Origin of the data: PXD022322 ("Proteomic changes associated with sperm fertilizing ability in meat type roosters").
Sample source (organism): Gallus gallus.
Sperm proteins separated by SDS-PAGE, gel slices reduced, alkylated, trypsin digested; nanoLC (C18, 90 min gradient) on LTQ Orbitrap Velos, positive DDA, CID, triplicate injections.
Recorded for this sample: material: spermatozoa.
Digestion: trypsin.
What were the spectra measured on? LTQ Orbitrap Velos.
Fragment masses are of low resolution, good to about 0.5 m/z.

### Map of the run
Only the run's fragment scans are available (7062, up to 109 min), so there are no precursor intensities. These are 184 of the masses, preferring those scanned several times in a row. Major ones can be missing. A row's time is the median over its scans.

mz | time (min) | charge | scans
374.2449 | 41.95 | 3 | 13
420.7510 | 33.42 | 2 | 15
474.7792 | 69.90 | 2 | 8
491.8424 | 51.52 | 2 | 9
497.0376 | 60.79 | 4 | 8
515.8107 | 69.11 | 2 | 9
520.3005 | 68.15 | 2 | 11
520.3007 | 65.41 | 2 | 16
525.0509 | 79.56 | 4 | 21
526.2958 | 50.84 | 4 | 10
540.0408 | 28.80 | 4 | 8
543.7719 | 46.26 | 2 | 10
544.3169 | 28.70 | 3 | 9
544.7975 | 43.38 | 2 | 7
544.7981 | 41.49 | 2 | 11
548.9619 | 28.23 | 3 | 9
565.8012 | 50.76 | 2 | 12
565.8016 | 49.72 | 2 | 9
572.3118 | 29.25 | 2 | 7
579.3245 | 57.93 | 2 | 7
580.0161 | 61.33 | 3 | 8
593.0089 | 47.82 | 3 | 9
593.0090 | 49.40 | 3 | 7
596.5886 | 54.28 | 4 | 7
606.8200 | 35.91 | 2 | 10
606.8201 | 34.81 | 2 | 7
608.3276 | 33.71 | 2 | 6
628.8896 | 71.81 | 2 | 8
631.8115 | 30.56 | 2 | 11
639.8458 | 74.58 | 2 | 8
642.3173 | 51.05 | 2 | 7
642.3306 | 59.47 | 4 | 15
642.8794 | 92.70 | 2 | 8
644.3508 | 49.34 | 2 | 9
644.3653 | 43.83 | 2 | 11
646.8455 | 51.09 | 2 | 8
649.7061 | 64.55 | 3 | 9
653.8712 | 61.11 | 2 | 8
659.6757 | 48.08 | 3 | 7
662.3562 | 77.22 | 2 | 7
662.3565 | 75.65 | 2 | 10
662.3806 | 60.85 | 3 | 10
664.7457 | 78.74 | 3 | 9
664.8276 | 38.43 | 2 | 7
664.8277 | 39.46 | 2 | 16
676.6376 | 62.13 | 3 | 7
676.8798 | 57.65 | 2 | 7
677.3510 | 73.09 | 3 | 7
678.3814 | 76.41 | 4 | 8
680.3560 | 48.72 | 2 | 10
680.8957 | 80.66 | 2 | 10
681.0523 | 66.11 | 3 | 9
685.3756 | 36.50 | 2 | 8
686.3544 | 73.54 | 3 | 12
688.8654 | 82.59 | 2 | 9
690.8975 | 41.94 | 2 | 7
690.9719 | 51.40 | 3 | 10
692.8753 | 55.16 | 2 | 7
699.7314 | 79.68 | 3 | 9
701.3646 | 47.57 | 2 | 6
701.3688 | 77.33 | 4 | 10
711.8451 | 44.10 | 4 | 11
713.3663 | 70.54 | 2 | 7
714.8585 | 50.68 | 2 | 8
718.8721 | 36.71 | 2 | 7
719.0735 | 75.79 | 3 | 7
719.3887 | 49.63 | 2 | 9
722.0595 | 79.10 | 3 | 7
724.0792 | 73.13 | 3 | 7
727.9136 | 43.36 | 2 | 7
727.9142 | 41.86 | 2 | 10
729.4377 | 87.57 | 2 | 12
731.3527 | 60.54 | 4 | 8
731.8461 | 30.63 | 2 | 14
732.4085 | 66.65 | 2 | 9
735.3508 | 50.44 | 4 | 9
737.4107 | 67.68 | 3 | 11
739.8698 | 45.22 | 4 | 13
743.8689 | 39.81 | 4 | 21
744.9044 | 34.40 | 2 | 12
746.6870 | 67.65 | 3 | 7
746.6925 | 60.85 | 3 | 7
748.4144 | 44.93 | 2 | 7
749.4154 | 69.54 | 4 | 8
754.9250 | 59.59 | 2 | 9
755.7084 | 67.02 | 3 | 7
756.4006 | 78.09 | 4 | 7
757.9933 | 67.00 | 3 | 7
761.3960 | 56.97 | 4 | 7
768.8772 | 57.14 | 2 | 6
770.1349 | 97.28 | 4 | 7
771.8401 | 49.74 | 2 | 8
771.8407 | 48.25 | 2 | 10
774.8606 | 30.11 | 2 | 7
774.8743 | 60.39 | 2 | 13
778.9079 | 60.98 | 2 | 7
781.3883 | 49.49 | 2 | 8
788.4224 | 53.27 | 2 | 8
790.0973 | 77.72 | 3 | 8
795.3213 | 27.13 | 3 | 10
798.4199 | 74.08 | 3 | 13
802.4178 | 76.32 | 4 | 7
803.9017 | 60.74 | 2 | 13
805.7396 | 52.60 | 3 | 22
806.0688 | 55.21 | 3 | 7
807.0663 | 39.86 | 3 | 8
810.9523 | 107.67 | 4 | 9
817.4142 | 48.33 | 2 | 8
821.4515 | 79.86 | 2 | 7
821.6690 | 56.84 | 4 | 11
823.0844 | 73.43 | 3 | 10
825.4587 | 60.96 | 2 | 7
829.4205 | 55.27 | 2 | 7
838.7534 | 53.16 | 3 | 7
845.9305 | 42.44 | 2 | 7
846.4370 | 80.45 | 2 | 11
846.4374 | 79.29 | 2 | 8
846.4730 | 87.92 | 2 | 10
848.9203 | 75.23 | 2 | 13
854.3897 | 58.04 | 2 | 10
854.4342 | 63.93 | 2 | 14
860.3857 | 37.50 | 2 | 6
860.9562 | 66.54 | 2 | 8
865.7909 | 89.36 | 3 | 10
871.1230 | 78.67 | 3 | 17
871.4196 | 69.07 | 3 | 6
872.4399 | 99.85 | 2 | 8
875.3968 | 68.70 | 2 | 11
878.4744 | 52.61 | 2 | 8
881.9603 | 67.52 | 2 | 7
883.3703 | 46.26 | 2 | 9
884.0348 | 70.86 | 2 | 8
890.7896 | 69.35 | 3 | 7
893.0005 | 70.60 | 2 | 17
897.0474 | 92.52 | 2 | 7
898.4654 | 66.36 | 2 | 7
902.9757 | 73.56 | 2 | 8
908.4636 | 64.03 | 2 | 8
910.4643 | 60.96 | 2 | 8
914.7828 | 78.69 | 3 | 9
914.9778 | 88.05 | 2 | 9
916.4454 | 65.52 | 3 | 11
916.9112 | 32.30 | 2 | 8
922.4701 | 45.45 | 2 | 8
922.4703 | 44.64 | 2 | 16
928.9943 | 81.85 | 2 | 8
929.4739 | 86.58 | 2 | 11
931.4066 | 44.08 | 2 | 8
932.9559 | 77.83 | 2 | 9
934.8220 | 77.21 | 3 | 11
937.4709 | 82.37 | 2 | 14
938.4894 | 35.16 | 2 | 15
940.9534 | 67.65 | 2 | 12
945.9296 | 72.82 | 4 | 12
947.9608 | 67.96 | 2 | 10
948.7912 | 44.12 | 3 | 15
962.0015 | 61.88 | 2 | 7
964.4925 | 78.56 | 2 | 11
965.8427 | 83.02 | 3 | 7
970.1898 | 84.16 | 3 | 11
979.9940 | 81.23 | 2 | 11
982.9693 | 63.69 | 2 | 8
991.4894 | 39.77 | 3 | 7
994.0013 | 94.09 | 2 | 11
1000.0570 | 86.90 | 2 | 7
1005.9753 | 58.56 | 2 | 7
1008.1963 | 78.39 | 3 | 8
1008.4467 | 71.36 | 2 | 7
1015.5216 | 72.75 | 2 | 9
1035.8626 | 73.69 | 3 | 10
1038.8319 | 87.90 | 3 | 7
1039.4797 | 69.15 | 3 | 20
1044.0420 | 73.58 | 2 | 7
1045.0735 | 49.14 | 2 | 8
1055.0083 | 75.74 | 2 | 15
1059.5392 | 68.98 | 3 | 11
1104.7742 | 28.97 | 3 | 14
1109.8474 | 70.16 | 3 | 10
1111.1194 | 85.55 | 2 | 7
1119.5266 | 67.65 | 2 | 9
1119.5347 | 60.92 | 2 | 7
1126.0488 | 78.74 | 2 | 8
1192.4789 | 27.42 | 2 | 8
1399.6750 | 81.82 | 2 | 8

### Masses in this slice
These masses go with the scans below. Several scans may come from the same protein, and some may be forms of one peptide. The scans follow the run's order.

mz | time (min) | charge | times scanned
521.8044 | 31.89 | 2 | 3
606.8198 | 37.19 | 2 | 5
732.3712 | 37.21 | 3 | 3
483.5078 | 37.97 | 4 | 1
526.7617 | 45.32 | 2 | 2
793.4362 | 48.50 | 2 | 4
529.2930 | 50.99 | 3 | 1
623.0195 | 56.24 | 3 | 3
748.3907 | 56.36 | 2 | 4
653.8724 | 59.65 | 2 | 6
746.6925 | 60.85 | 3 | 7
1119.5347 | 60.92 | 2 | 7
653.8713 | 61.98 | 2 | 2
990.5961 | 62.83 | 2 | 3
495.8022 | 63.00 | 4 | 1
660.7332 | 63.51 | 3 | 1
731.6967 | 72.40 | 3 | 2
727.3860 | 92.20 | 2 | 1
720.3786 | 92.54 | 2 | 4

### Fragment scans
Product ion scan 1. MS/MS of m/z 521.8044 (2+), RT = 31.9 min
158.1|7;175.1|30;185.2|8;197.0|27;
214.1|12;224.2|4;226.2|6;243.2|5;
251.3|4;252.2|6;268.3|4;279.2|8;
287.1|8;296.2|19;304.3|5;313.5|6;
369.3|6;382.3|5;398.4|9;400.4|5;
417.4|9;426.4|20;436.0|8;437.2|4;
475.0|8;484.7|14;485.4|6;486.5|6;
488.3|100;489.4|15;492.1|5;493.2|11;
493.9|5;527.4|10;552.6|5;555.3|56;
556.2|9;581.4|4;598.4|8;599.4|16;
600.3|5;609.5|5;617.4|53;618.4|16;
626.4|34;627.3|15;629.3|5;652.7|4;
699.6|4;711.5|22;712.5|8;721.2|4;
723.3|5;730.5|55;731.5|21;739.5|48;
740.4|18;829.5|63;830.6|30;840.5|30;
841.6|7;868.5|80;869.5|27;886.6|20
Proposed peptide: GRVLEALER
Estimated confidence: confident
From: hexokinase (HK3, A0A8V0Y5M6)
Annotated peaks:
158.1: y(1)-17
175.1: y(1)
197.0: b(2)-17
214.1: b(2)
287.1: y(2)-17
296.2: b(3)-17
304.3: y(2)
398.4: a(4)
417.4: y(3)
426.4: b(4)
488.3: y(4)
489.4: y(4) 13C
527.4: a(5)
555.3: b(5)
556.2: b(5) 13C
598.4: a(6)
599.4: y(5)-18
617.4: y(5)
618.4: y(5) 13C
626.4: b(6)
627.3: b(6) 13C
711.5: a(7)
730.5: y(6)
731.5: y(6) 13C
739.5: b(7)
740.4: b(7) 13C
829.5: y(7)
830.6: y(7) 13C
840.5: a(8)
868.5: b(8)
869.5: b(8) 13C

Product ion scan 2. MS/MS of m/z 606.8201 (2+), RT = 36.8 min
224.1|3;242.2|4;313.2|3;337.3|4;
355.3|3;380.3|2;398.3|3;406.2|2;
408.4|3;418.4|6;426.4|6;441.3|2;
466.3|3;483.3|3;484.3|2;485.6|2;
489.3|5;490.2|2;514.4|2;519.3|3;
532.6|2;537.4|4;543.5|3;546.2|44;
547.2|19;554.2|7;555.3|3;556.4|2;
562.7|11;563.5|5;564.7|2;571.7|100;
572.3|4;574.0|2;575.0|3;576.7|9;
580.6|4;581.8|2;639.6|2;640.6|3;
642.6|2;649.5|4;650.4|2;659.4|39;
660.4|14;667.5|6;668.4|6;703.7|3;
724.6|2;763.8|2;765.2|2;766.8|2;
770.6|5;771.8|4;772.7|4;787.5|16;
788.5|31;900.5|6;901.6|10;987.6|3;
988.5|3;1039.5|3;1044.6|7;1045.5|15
Proposed peptide: APGSLQLGAQDR
Estimated confidence: confident
From: hexokinase (HK3, A0A8V0Y5M6)
Annotated peaks:
313.2: b(4)
398.3: a(5)
408.4: b(5)-18
418.4: y(3)
426.4: b(5)
489.3: y(4)
490.2: y(4) 13C
537.4: b(6)-17
546.2: y(5)
547.2: y(5) 13C
562.7: y(11)-18^2+
571.7: y(11)^2+
649.5: b(7)-18
659.4: y(6)
660.4: y(6) 13C
667.5: b(7)
724.6: b(8)
770.6: y(7)-17
787.5: y(7)
900.5: y(8)
987.6: y(9)
1044.6: y(10)

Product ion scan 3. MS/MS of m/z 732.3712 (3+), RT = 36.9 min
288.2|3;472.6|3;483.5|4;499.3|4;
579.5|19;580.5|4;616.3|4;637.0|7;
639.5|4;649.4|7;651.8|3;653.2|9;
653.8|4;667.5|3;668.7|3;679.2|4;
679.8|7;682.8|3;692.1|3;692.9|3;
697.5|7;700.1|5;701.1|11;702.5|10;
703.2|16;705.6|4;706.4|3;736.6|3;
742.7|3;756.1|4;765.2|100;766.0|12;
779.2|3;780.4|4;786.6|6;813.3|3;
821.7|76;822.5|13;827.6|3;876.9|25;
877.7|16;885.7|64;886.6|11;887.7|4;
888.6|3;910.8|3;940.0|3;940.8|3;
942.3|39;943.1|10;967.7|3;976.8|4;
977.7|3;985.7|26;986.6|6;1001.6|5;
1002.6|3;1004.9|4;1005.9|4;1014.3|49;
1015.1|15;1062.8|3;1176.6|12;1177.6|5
Proposed peptide: APGSLQLGAQDRGPSC[Carbamidomethyl]TPVQR
Estimated confidence: confident
From: hexokinase (HK3, A0A8V0Y5M6)
Annotated peaks:
499.3: y(4)
579.5: y(10)^2+
637.0: y(11)^2+
649.4: b(7)-18
667.5: b(7)
701.1: y(12)^2+
765.2: y(14)^2+
821.7: y(15)^2+
876.9: y(16)-17^2+ or y(16)-18^2+
885.7: y(16)^2+
942.3: y(17)^2+
985.7: y(18)^2+
1001.6: y(9)
1002.6: y(9) 13C
1014.3: y(19)^2+
1176.6: b(12)-18

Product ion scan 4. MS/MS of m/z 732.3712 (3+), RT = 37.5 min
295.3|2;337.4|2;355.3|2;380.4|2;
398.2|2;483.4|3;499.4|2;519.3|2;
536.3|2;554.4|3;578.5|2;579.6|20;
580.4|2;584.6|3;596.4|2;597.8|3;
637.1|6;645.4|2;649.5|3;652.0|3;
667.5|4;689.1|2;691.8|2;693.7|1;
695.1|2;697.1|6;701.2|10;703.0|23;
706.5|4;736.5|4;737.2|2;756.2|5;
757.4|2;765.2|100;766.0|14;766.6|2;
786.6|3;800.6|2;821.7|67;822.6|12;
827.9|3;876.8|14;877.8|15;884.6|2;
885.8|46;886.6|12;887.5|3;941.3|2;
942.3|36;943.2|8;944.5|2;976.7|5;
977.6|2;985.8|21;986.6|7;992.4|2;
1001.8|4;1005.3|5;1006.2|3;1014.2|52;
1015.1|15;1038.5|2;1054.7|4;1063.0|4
Same precursor as scan 3. Recurring here: scan 3's y(10)^2+, y(12)^2+, y(14)^2+, y(15)^2+, y(16)^2+, y(17)^2+, y(18)^2+ and y(19)^2+.
Proposed peptide: APGSLQLGAQDRGPSC[Carbamidomethyl]TPVQR
Estimated confidence: confident
From: hexokinase (HK3, A0A8V0Y5M6)
Annotated peaks:
536.3: b(6)-18
554.4: b(6)
579.6: y(10)^2+
597.8: b(12)^2+
667.5: b(7)
701.2: y(12)^2+
706.5: b(8)-18
736.5: y(13)^2+
765.2: y(14)^2+
821.7: y(15)^2+
876.8: y(16)-18^2+ or y(16)-17^2+
885.8: y(16)^2+
942.3: y(17)^2+
944.5: y(8)
985.8: y(18)^2+
1014.2: y(19)^2+
1038.5: b(11)

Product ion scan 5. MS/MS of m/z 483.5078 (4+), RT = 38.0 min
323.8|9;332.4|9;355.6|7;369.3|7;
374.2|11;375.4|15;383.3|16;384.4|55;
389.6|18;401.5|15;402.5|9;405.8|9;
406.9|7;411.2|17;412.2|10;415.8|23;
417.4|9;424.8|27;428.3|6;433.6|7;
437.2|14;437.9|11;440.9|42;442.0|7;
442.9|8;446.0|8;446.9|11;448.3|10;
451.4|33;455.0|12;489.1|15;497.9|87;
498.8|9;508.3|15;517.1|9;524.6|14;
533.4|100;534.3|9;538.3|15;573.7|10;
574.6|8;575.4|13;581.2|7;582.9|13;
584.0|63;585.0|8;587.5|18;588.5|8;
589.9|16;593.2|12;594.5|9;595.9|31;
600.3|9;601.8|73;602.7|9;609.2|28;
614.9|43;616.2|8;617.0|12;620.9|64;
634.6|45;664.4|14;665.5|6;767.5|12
Proposed peptide: AGSRYETTANLGTAHLLR
Estimated confidence: confident
From: Cytochrome b-c1 complex subunit 2, mitochondrial (UQCRC2, A0A8V0YZL1)
Annotated peaks:
383.3: b(7)^2+ or y(3)-18
440.9: y(8)^2+
497.9: y(9)^2+
533.4: y(10)^2+
538.3: y(4)
582.9: b(11)^2+
584.0: y(11)^2+
601.8: y(16)^3+
620.9: y(17)^3+
634.6: y(12)^2+
664.4: b(6)
665.5: b(6) 13C
767.5: y(7)

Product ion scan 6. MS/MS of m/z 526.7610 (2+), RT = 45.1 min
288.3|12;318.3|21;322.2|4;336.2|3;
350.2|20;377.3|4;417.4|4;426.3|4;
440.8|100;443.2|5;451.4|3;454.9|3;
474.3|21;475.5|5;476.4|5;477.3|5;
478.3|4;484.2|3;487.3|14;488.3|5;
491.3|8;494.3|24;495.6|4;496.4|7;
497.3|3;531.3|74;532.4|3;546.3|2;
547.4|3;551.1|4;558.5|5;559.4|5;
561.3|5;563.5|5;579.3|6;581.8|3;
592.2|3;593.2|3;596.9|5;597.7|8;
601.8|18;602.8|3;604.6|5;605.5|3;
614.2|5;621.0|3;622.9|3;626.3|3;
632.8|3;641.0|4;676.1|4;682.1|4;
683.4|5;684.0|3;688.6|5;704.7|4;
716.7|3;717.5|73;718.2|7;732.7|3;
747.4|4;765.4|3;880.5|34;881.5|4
Proposed peptide: ATYWGGEIR
Estimated confidence: confident
From: Cytochrome b-c1 complex subunit 2, mitochondrial (UQCRC2, A0A8V0YZL1)
Annotated peaks:
288.3: y(2)
318.3: b(3)-18
336.2: b(3)
350.2: y(6)-18^2+
417.4: y(3)
440.8: y(7)^2+
474.3: y(4)
475.5: y(4) 13C
494.3: a(4)
531.3: y(5)
532.4: y(5) 13C
561.3: b(5)-18
579.3: b(5)
717.5: y(6)
747.4: b(7)-18
765.4: b(7)
880.5: y(7)
881.5: y(7) 13C

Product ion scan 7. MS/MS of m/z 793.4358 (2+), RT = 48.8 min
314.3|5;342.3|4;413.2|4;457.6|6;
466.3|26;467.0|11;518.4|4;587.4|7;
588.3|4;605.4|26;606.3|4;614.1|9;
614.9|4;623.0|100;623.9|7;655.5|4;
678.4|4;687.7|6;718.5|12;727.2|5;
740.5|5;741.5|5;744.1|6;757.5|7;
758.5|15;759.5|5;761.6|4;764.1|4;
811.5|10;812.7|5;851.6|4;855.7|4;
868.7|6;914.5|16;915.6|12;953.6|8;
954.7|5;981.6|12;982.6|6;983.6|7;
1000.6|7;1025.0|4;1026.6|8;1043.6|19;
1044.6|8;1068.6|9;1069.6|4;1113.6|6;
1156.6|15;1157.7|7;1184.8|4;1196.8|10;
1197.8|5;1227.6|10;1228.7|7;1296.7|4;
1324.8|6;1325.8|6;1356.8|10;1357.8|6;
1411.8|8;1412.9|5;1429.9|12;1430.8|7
Proposed peptide: VLEALERGLSQQSR
Estimated confidence: confident
From: hexokinase (HK3, A0A8V0Y5M6)
Annotated peaks:
314.3: a(3)
342.3: b(3)
413.2: b(4)
466.3: y(8)^2+
518.4: y(4)
605.4: y(5)
606.3: y(5) 13C
614.1: y(11)-18^2+
623.0: y(11)^2+
655.5: b(6)
718.5: y(6)
744.1: y(13)^2+
757.5: y(7)-18
758.5: y(7)-17
759.5: y(7)-17 13C
811.5: b(7)
812.7: b(7) 13C
851.6: b(8)-17
868.7: b(8)
914.5: y(8)-17
953.6: a(9)
981.6: b(9)
982.6: b(9) 13C
1043.6: y(9)-17
1044.6: y(9)-17 13C
1068.6: b(10)
1069.6: b(10) 13C
1156.6: y(10)-17
1157.7: y(10)-17 13C
1196.8: b(11)
1197.8: b(11) 13C
1324.8: b(12)
1325.8: b(12) 13C
1356.8: y(12)-17
1357.8: y(12)-17 13C
1411.8: b(13)
1412.9: b(13) 13C

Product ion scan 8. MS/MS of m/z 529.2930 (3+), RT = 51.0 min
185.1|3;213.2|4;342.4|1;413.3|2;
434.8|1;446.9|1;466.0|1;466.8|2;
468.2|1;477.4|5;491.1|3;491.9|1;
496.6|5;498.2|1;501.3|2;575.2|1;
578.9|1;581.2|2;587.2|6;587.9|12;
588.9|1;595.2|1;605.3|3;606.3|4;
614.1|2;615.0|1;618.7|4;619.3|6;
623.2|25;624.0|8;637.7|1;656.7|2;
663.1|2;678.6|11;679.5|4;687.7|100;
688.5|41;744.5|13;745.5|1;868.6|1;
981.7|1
Proposed peptide: VLEALERGLSQQSR
Estimated confidence: confident
From: hexokinase (HK3, A0A8V0Y5M6)
Annotated peaks:
185.1: a(2)
213.2: b(2)
496.6: y(13)^3+
605.3: y(5)
623.2: y(11)^2+
678.6: y(12)-18^2+
687.7: y(12)^2+

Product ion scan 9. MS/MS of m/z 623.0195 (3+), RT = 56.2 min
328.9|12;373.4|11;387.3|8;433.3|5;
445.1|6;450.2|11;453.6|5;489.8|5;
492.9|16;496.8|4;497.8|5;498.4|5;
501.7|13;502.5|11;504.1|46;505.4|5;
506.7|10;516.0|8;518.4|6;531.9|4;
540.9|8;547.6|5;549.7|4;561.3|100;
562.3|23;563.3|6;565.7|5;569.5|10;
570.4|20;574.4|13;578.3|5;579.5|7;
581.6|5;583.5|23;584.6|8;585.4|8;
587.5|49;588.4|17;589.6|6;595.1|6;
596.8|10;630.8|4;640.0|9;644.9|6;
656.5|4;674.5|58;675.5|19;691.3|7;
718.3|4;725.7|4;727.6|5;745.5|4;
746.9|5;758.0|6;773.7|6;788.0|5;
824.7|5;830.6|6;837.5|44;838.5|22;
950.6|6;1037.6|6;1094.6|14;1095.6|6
Proposed peptide: RFEKLVGSLYLGETVR
Estimated confidence: confident
From: hexokinase (HK3, A0A8V0Y5M6)
Annotated peaks:
387.3: b(6)^2+
433.3: b(3)
450.2: b(8)-18^2+
504.1: y(4)
506.7: b(9)-18^2+
516.0: b(9)^2+
561.3: y(5) or b(4)
674.5: y(6) or b(5)
746.9: b(13)^2+
830.6: b(7)
837.5: y(7)
838.5: y(7) 13C
950.6: y(8)
1037.6: y(9)
1094.6: y(10)
1095.6: y(10) 13C

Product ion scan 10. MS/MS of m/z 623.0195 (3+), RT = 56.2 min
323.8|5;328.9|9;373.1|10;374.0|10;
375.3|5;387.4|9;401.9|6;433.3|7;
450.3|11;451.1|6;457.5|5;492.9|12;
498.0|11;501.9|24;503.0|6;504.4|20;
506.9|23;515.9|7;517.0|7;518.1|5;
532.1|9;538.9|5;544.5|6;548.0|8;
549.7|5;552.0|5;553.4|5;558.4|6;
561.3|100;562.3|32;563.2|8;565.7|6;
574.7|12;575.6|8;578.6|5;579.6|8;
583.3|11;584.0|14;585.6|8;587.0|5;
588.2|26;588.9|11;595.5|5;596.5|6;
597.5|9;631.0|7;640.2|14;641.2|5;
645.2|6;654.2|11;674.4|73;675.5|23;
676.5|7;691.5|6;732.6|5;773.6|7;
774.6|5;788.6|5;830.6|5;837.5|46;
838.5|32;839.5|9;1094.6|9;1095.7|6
Same precursor as scan 9 and at about the same time. Recurring here: that scan's b(3), b(6)^2+, b(7), b(9)^2+, y(4), y(7) and y(10).
Proposed peptide: RFEKLVGSLYLGETVR
Estimated confidence: confident
From: hexokinase (HK3, A0A8V0Y5M6)
Annotated peaks:
375.3: y(3)
387.4: b(6)^2+
433.3: b(3)
450.3: b(8)-18^2+
504.4: y(4)
506.9: b(9)-18^2+
515.9: b(9)^2+
532.1: b(14)^3+
548.0: y(10)^2+
561.3: y(5)
562.3: y(5) 13C
597.5: y(11)^2+ or b(10)^2+
654.2: y(12)^2+ or b(11)^2+
674.4: y(6) or b(5)
830.6: b(7)
837.5: y(7)
1094.6: y(10)
1095.7: y(10) 13C

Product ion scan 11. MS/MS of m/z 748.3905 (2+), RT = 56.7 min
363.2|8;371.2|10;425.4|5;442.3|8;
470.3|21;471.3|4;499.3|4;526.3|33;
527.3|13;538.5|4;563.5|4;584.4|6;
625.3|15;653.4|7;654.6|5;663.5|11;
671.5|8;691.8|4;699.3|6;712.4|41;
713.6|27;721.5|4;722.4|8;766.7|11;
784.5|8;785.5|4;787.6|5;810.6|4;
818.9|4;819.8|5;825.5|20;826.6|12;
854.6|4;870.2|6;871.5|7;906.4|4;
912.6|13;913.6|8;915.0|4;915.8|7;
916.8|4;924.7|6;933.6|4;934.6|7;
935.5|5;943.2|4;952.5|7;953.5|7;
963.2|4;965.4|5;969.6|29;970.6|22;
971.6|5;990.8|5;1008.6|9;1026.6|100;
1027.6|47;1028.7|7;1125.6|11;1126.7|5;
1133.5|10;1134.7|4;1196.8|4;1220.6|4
Proposed peptide: GIEAVGGSLSVYSTR
Estimated confidence: confident
From: Cytochrome b-c1 complex subunit 2, mitochondrial (UQCRC2, A0A8V0YZL1)
Annotated peaks:
363.2: y(3)
371.2: b(4)
442.3: a(5)
470.3: b(5)
471.3: b(5) 13C
499.3: a(6)
526.3: y(4)
527.3: b(6)
584.4: b(7)
625.3: y(5)
653.4: b(8)-18
663.5: y(13)^2+
671.5: b(8)
712.4: y(6)
784.5: b(9)
785.5: b(9) 13C
825.5: y(7)
826.6: y(7) 13C
871.5: b(10)
912.6: y(8)
913.6: y(8) 13C
969.6: y(9)
970.6: b(11)
971.6: b(11) 13C
1008.6: y(10)-18
1026.6: y(10)
1027.6: y(10) 13C
1125.6: y(11)
1126.7: y(11) 13C
1133.5: b(12)
1134.7: b(12) 13C
1196.8: y(12)
1220.6: b(13)

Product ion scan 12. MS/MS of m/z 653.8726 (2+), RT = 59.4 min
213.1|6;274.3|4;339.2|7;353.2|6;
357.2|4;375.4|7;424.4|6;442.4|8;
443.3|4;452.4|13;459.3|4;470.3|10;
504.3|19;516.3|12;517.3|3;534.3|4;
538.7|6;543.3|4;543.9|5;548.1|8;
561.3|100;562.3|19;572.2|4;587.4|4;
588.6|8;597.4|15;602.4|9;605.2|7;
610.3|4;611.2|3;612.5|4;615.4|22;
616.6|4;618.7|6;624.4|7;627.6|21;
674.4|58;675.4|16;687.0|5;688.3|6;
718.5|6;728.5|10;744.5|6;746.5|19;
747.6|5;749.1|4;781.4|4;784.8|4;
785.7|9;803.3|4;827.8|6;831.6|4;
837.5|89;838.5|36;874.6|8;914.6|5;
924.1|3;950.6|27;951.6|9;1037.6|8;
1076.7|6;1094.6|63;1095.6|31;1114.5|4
Relative to scan 9, this peptide measures about 560.31 Da lighter. The peaks in common include that scan's y(4), y(7), y(8), y(9) and y(10).
Proposed peptide: LVGSLYLGETVR
Estimated confidence: confident
From: hexokinase (HK3, A0A8V0Y5M6)
Annotated peaks:
213.1: b(2)
274.3: y(2)
339.2: b(4)-18
375.4: y(3)
442.4: a(5)
452.4: b(5)-18
470.3: b(5)
504.3: y(4)
543.3: y(5)-18
561.3: y(5)
562.3: y(5) 13C
588.6: y(11)-18^2+
597.4: y(11)^2+
615.4: b(6)-18
616.6: b(6)-18 13C
674.4: y(6)
675.4: y(6) 13C
718.5: a(7)
728.5: b(7)-18
746.5: b(7)
747.6: b(7) 13C
837.5: y(7)
838.5: y(7) 13C
914.6: b(9)-18
950.6: y(8)
951.6: y(8) 13C
1037.6: y(9)
1076.7: y(10)-18
1094.6: y(10)
1095.6: y(10) 13C

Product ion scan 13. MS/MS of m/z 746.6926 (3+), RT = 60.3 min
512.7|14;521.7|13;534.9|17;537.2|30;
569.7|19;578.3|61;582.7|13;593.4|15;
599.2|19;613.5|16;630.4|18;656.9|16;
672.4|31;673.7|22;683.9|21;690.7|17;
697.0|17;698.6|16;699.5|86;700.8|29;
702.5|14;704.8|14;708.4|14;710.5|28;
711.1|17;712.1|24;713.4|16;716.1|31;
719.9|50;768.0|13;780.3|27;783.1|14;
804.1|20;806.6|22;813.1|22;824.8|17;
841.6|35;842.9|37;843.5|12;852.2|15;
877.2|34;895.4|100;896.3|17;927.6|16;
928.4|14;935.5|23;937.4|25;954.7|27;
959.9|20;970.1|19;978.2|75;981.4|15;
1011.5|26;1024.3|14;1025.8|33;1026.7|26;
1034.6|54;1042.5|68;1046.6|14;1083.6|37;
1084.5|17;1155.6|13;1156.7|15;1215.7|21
Proposed peptide: AVLTTQQVLEIM[Oxidation]DNEDGM[Oxidation]AK
Estimated confidence: confident
From: hexokinase (HK3, A0A8V0Y5M6)
Annotated peaks:
521.7: y(9)^2+
537.2: y(5)
578.3: y(10)^2+
672.4: b(12)^2+
699.5: y(12)^2+
780.3: y(7)
813.1: y(14)^2+
841.6: b(8)
877.2: y(15)^2+
895.4: y(8)
896.3: y(8) 13C
927.6: y(16)^2+
937.4: b(17)^2+
954.7: b(9)
978.2: y(17)^2+
1034.6: y(18)^2+
1042.5: y(9)
1046.6: b(19)^2+
1083.6: b(10)
1084.5: b(10) 13C

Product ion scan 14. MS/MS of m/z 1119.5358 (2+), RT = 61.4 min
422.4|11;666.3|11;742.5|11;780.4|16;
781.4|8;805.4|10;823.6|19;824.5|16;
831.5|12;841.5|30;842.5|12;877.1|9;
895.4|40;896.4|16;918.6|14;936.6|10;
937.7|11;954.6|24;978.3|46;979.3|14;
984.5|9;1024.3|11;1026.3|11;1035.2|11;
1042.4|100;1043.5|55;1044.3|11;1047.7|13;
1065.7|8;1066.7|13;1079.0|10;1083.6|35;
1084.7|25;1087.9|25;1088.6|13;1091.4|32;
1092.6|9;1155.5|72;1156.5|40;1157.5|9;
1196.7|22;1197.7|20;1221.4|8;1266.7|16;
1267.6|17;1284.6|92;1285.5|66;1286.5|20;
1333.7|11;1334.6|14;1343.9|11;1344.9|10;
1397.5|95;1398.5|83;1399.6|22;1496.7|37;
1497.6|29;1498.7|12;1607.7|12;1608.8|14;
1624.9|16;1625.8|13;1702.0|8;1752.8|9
The same neutral mass as scan 13, at another charge. The peaks in common include that scan's b(8), b(9), b(10), y(7), y(8), y(9), y(15)^2+ and y(17)^2+.
Proposed peptide: AVLTTQQVLEIM[Oxidation]DNEDGM[Oxidation]AK
Estimated confidence: confident
From: hexokinase (HK3, A0A8V0Y5M6)
Annotated peaks:
666.3: y(6)
742.5: b(7)
780.4: y(7)
781.4: y(7) 13C
823.6: b(8)-18
841.5: b(8)
842.5: b(8) 13C
877.1: y(15)^2+
895.4: y(8)
896.4: y(8) 13C
918.6: y(16)-18^2+
936.6: b(9)-18
937.7: b(9)-17
954.6: b(9)
978.3: y(17)^2+
1042.4: y(9)
1043.5: y(9) 13C
1065.7: b(10)-18
1083.6: b(10)
1084.7: b(10) 13C
1155.5: y(10)
1156.5: y(10) 13C
1196.7: b(11)
1197.7: b(11) 13C
1284.6: y(11)
1285.5: y(11) 13C
1397.5: y(12)
1398.5: y(12) 13C
1496.7: y(13)
1497.6: y(13) 13C
1607.7: y(14)-17
1608.8: y(14)-17 13C
1624.9: y(14)
1625.8: y(14) 13C
1702.0: b(15)
1752.8: y(15)

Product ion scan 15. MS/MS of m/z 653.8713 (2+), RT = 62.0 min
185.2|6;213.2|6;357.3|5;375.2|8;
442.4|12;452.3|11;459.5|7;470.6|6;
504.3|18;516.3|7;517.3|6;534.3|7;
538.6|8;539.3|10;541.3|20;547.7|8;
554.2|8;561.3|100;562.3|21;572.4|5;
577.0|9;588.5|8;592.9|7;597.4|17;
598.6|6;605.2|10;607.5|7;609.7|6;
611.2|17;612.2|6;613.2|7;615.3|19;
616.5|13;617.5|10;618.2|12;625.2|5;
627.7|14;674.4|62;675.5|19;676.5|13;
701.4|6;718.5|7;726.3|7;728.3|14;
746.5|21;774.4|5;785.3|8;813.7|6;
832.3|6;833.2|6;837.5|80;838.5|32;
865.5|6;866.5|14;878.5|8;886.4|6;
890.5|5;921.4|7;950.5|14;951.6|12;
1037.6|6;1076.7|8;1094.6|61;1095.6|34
Same precursor as scan 12, but 3 min later. The peaks in common include that scan's y(4), y(5), y(6), y(7), y(8), y(9), y(10) and y(11)^2+.
Proposed peptide: LVGSLYLGETVR
Estimated confidence: confident
From: hexokinase (HK3, A0A8V0Y5M6)
Annotated peaks:
185.2: a(2)
213.2: b(2)
375.2: y(3)
442.4: a(5)
452.3: b(5)-18
504.3: y(4)
561.3: y(5)
562.3: y(5) 13C
588.5: y(11)-18^2+
597.4: y(11)^2+
615.3: b(6)-18
674.4: y(6)
675.5: y(6) 13C
718.5: a(7)
746.5: b(7)
837.5: y(7)
838.5: y(7) 13C
950.5: y(8)
1037.6: y(9)
1076.7: y(10)-18
1094.6: y(10)
1095.6: y(10) 13C

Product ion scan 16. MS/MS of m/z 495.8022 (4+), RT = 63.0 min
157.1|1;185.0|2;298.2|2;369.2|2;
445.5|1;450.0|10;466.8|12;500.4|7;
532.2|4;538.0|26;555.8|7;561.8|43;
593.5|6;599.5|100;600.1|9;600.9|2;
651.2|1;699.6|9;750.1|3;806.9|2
Proposed peptide: ALLALTPTLEKLQEVKGR
Estimated confidence: fairly confident
From: hexokinase (HK3, A0A8V0Y5M6)
Annotated peaks:
185.0: b(2)
298.2: b(3)
369.2: b(4)
466.8: y(12)^3+
500.4: y(13)^3+
538.0: y(14)^3+
561.8: y(15)^3+
593.5: y(16)-18^3+
599.5: y(16)^3+
600.1: y(10)^2+
699.6: y(12)^2+
750.1: y(13)^2+
806.9: y(14)^2+

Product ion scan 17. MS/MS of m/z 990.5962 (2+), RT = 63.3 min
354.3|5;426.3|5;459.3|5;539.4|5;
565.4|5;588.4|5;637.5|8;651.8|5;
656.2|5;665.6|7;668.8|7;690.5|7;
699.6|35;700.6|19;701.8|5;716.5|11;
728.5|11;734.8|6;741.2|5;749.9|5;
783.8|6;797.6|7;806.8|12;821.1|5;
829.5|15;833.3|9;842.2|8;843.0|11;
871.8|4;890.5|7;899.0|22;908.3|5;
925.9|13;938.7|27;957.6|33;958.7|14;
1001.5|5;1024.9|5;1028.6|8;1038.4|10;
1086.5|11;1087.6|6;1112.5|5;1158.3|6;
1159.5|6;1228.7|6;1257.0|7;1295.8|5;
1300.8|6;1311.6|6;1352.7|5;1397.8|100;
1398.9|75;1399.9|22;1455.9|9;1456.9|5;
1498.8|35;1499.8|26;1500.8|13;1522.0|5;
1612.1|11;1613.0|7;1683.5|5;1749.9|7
The same neutral mass as scan 16, in a different charge state and at about the same time. Recurring here: that scan's y(12)^2+, y(13)^2+ and y(14)^2+.
Proposed peptide: ALLALTPTLEKLQEVKGR
Estimated confidence: confident
From: hexokinase (HK3, A0A8V0Y5M6)
Annotated peaks:
459.3: y(4)
565.4: b(6)-18
588.4: y(5)
699.6: y(12)^2+
716.5: y(6)
749.9: y(13)^2+
806.8: y(14)^2+
829.5: y(7)
833.3: y(15)-18^2+
842.2: y(15)^2+
899.0: y(16)^2+
957.6: y(8)
958.7: y(8) 13C
1086.5: y(9)
1087.6: y(9) 13C
1300.8: y(11)
1397.8: y(12)
1398.9: y(12) 13C
1498.8: y(13)
1499.8: y(13) 13C
1522.0: b(14)
1612.1: y(14)
1613.0: y(14) 13C

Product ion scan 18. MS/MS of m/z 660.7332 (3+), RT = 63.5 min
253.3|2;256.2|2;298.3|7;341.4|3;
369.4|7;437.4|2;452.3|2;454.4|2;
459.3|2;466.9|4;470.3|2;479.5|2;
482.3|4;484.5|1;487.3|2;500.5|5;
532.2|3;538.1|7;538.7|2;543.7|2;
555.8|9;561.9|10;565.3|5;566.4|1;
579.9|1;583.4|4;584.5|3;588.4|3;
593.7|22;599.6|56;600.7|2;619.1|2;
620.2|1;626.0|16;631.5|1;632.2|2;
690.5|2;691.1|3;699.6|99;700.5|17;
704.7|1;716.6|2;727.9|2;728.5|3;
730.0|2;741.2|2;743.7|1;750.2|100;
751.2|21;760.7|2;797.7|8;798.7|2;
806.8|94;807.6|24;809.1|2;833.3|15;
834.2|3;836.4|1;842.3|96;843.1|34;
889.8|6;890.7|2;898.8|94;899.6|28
The same neutral mass as scan 17, in a different charge state and at about the same time. Shared peaks include that scan's y(5), y(12)^2+, y(13)^2+, y(14)^2+, y(15)^2+ and y(16)^2+.
Proposed peptide: ALLALTPTLEKLQEVKGR
Estimated confidence: confident
From: hexokinase (HK3, A0A8V0Y5M6)
Annotated peaks:
298.3: b(3)
369.4: b(4)
482.3: b(5)
555.8: y(15)-18^3+
561.9: y(15)^3+
565.3: b(6)-18
566.4: b(6)-18 13C
583.4: b(6)
588.4: y(5)
599.6: y(16)^3+
699.6: y(12)^2+
750.2: y(13)^2+
806.8: y(14)^2+
833.3: y(15)-18^2+
842.3: y(15)^2+
898.8: y(16)^2+

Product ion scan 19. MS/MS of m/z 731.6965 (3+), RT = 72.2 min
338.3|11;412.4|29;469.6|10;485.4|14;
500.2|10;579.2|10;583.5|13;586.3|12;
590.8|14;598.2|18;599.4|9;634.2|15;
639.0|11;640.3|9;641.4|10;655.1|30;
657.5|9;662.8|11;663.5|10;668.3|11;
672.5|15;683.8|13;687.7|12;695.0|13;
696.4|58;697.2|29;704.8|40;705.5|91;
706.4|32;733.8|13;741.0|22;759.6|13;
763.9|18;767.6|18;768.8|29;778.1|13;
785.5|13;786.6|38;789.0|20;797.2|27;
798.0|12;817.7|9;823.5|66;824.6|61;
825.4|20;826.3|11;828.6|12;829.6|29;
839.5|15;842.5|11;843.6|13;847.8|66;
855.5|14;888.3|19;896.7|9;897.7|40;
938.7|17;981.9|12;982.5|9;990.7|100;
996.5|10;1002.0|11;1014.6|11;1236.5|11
Proposed peptide: TLWVTLAGDGNQNPQLM[Oxidation]YR
Estimated confidence: confident
From: hexokinase (HK3, A0A8V0Y5M6)
Annotated peaks:
338.3: y(2)
412.4: y(6)^2+
485.4: y(3)
500.2: b(4)
590.8: y(9)^2+
598.2: y(4)
599.4: y(4) 13C
704.8: y(12)^2+
785.5: b(7)
797.2: y(14)^2+
823.5: y(6)
842.5: b(8)
847.8: y(15)^2+
1014.6: b(10)
1236.5: y(10)

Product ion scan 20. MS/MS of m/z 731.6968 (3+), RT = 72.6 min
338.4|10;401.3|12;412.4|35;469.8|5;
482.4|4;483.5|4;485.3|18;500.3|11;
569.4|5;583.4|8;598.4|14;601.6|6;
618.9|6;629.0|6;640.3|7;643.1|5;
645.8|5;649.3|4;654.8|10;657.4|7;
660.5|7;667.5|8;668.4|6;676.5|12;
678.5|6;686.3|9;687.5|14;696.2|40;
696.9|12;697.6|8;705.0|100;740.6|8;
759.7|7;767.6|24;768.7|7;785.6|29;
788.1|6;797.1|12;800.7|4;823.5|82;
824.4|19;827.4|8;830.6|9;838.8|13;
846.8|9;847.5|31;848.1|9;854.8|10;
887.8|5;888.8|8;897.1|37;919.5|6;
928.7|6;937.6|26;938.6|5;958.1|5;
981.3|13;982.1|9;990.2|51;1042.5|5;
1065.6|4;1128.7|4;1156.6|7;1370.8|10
Same precursor as scan 19 and at about the same time. Shared peaks include scan 19's y(2), y(3), y(4), y(6), y(6)^2+, y(12)^2+, y(14)^2+ and y(15)^2+.
Proposed peptide: TLWVTLAGDGNQNPQLM[Oxidation]YR
Estimated confidence: confident
From: hexokinase (HK3, A0A8V0Y5M6)
Annotated peaks:
338.4: y(2)
401.3: b(3)
412.4: y(6)^2+
482.4: b(4)-18
485.3: y(3)
500.3: b(4)
583.4: b(5)-18
598.4: y(4)
601.6: b(5)
618.9: y(10)^2+
629.0: b(12)^2+
667.5: y(11)-18^2+
676.5: y(11)^2+
686.3: b(13)^2+
705.0: y(12)^2+
740.6: y(13)^2+
767.6: b(7)-18
768.7: b(7)-18 13C
785.6: b(7)
788.1: y(14)-18^2+
797.1: y(14)^2+
823.5: y(6)
824.4: y(6) 13C
847.5: y(15)^2+
897.1: y(16)^2+
928.7: b(17)^2+
937.6: y(7)
938.6: y(7) 13C
990.2: y(17)^2+
1065.6: y(8)
1128.7: b(11)
1370.8: b(13)

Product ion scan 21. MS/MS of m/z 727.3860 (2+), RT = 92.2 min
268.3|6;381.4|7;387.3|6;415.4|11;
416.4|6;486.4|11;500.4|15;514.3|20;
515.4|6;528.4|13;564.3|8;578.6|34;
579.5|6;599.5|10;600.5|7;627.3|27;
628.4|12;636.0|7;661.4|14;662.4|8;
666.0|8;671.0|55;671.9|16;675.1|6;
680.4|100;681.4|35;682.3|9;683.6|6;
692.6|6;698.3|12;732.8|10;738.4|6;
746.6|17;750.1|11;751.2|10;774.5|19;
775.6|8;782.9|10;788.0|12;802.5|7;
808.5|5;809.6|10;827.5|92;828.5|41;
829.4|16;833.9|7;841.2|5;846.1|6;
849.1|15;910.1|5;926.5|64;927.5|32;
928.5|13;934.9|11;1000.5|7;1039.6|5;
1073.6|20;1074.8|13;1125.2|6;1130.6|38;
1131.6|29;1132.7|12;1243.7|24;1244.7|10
Proposed peptide: LPLGFVFPFSC[Propionamide]R
Estimated confidence: leaning
From: hexokinase (HK3, A0A8V0Y5M6), if the peptide is right
Annotated peaks:
381.4: b(4)
500.4: a(5)
528.4: b(5)
599.5: a(6)
627.3: b(6)
628.4: b(6) 13C
671.0: y(11)^2+
680.4: y(5)
681.4: y(5) 13C
774.5: b(7)
775.6: b(7) 13C
827.5: y(6)
828.5: y(6) 13C
926.5: y(7)
927.5: y(7) 13C
1000.5: b(9)-18
1073.6: y(8)
1074.8: y(8) 13C
1130.6: y(9)
1131.6: y(9) 13C
1243.7: y(10)
1244.7: y(10) 13C

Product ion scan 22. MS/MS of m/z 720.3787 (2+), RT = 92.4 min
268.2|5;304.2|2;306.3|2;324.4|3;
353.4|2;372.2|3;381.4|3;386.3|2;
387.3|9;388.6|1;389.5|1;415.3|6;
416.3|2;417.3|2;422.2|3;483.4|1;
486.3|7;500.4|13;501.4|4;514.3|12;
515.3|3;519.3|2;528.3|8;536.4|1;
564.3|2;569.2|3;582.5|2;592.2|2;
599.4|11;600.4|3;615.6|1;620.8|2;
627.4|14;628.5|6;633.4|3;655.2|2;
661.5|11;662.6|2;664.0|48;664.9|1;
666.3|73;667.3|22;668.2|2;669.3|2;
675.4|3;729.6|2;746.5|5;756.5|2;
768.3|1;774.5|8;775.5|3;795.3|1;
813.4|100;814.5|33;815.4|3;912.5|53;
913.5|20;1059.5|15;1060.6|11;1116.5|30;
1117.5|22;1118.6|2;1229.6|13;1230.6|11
Proposed peptide: LPLGFVFPFSC[Carbamidomethyl]R
Estimated confidence: confident
From: hexokinase (HK3, A0A8V0Y5M6)
Annotated peaks:
324.4: b(3)
381.4: b(4)
422.2: y(3)
500.4: a(5)
528.3: b(5)
569.2: y(4)
599.4: a(6)
627.4: b(6)
628.5: b(6) 13C
664.0: y(11)^2+
666.3: y(5)
667.3: y(5) 13C
746.5: a(7)
756.5: b(7)-18
774.5: b(7)
775.5: b(7) 13C
813.4: y(6)
814.5: y(6) 13C
912.5: y(7)
913.5: y(7) 13C
1059.5: y(8)
1060.6: y(8) 13C
1116.5: y(9)
1117.5: y(9) 13C
1229.6: y(10)
1230.6: y(10) 13C

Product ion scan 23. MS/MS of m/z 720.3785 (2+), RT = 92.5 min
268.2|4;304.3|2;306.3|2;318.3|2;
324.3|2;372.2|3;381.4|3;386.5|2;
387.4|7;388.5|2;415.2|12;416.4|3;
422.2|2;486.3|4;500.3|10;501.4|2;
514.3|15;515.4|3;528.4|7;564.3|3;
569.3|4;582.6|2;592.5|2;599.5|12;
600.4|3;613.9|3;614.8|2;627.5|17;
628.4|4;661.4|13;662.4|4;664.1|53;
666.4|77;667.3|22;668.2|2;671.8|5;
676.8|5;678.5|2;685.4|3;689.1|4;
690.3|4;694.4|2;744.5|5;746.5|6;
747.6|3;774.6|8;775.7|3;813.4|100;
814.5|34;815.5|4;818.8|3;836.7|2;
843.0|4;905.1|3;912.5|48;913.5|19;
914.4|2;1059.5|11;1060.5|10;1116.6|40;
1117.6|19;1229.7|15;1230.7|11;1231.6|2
The same precursor as scan 22 and at about the same time. Recurring here: that scan's y(4), y(5), y(6), y(7), y(8), y(9), y(10) and y(11)^2+.
Proposed peptide: LPLGFVFPFSC[Carbamidomethyl]R
Estimated confidence: confident
From: hexokinase (HK3, A0A8V0Y5M6)
Annotated peaks:
306.3: b(3)-18
324.3: b(3)
381.4: b(4)
422.2: y(3)
500.3: a(5)
528.4: b(5)
569.3: y(4)
599.5: a(6)
627.5: b(6)
628.4: b(6) 13C
664.1: y(11)^2+
666.4: y(5)
667.3: y(5) 13C
746.5: a(7)
774.6: b(7)
775.7: b(7) 13C
813.4: y(6)
814.5: y(6) 13C
912.5: y(7)
913.5: y(7) 13C
1059.5: y(8)
1116.6: y(9)
1117.6: y(9) 13C
1229.7: y(10)
1230.7: y(10) 13C

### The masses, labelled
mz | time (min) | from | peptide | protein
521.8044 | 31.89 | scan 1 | GRVLEALER | HK3
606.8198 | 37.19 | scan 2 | APGSLQLGAQDR | HK3
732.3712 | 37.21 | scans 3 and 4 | APGSLQLGAQDRGPSC[Carbamidomethyl]TPVQR | HK3
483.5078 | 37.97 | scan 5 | AGSRYETTANLGTAHLLR | UQCRC2
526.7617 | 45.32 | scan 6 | ATYWGGEIR | UQCRC2
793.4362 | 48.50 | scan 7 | VLEALERGLSQQSR | HK3
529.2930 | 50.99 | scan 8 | VLEALERGLSQQSR | HK3
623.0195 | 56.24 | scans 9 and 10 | RFEKLVGSLYLGETVR | HK3
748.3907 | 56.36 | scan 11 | GIEAVGGSLSVYSTR | UQCRC2
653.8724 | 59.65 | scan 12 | LVGSLYLGETVR | HK3
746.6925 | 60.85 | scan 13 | AVLTTQQVLEIM[Oxidation]DNEDGM[Oxidation]AK | HK3
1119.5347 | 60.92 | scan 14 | AVLTTQQVLEIM[Oxidation]DNEDGM[Oxidation]AK | HK3
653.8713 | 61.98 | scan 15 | LVGSLYLGETVR | HK3
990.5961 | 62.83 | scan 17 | ALLALTPTLEKLQEVKGR | HK3
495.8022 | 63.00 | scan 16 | ALLALTPTLEKLQEVKGR | HK3
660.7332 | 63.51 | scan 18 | ALLALTPTLEKLQEVKGR | HK3
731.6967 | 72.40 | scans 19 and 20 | TLWVTLAGDGNQNPQLM[Oxidation]YR | HK3
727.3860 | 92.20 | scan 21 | LPLGFVFPFSC[Propionamide]R (uncertain) | HK3, if the peptide is right
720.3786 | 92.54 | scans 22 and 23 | LPLGFVFPFSC[Carbamidomethyl]R | HK3

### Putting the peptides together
- Scans 1, 2, 3, 4, 7, 8, 9, 10, 12, 13, 14, 15, 16, 17, 18, 19, 20, 22 and 23: 10 peptides of hexokinase (HK3, A0A8V0Y5M6). These scans cover residues 141-193, 229-247, 285-296, 429-444 and 469-488 of its 1052 residues. Scan 21 may belong here too.
- Scans 5, 6 and 11: 3 peptides of Cytochrome b-c1 complex subunit 2, mitochondrial (UQCRC2, A0A8V0YZL1). These scans cover residues 104-121, 139-153 and 288-296 of its 490 residues.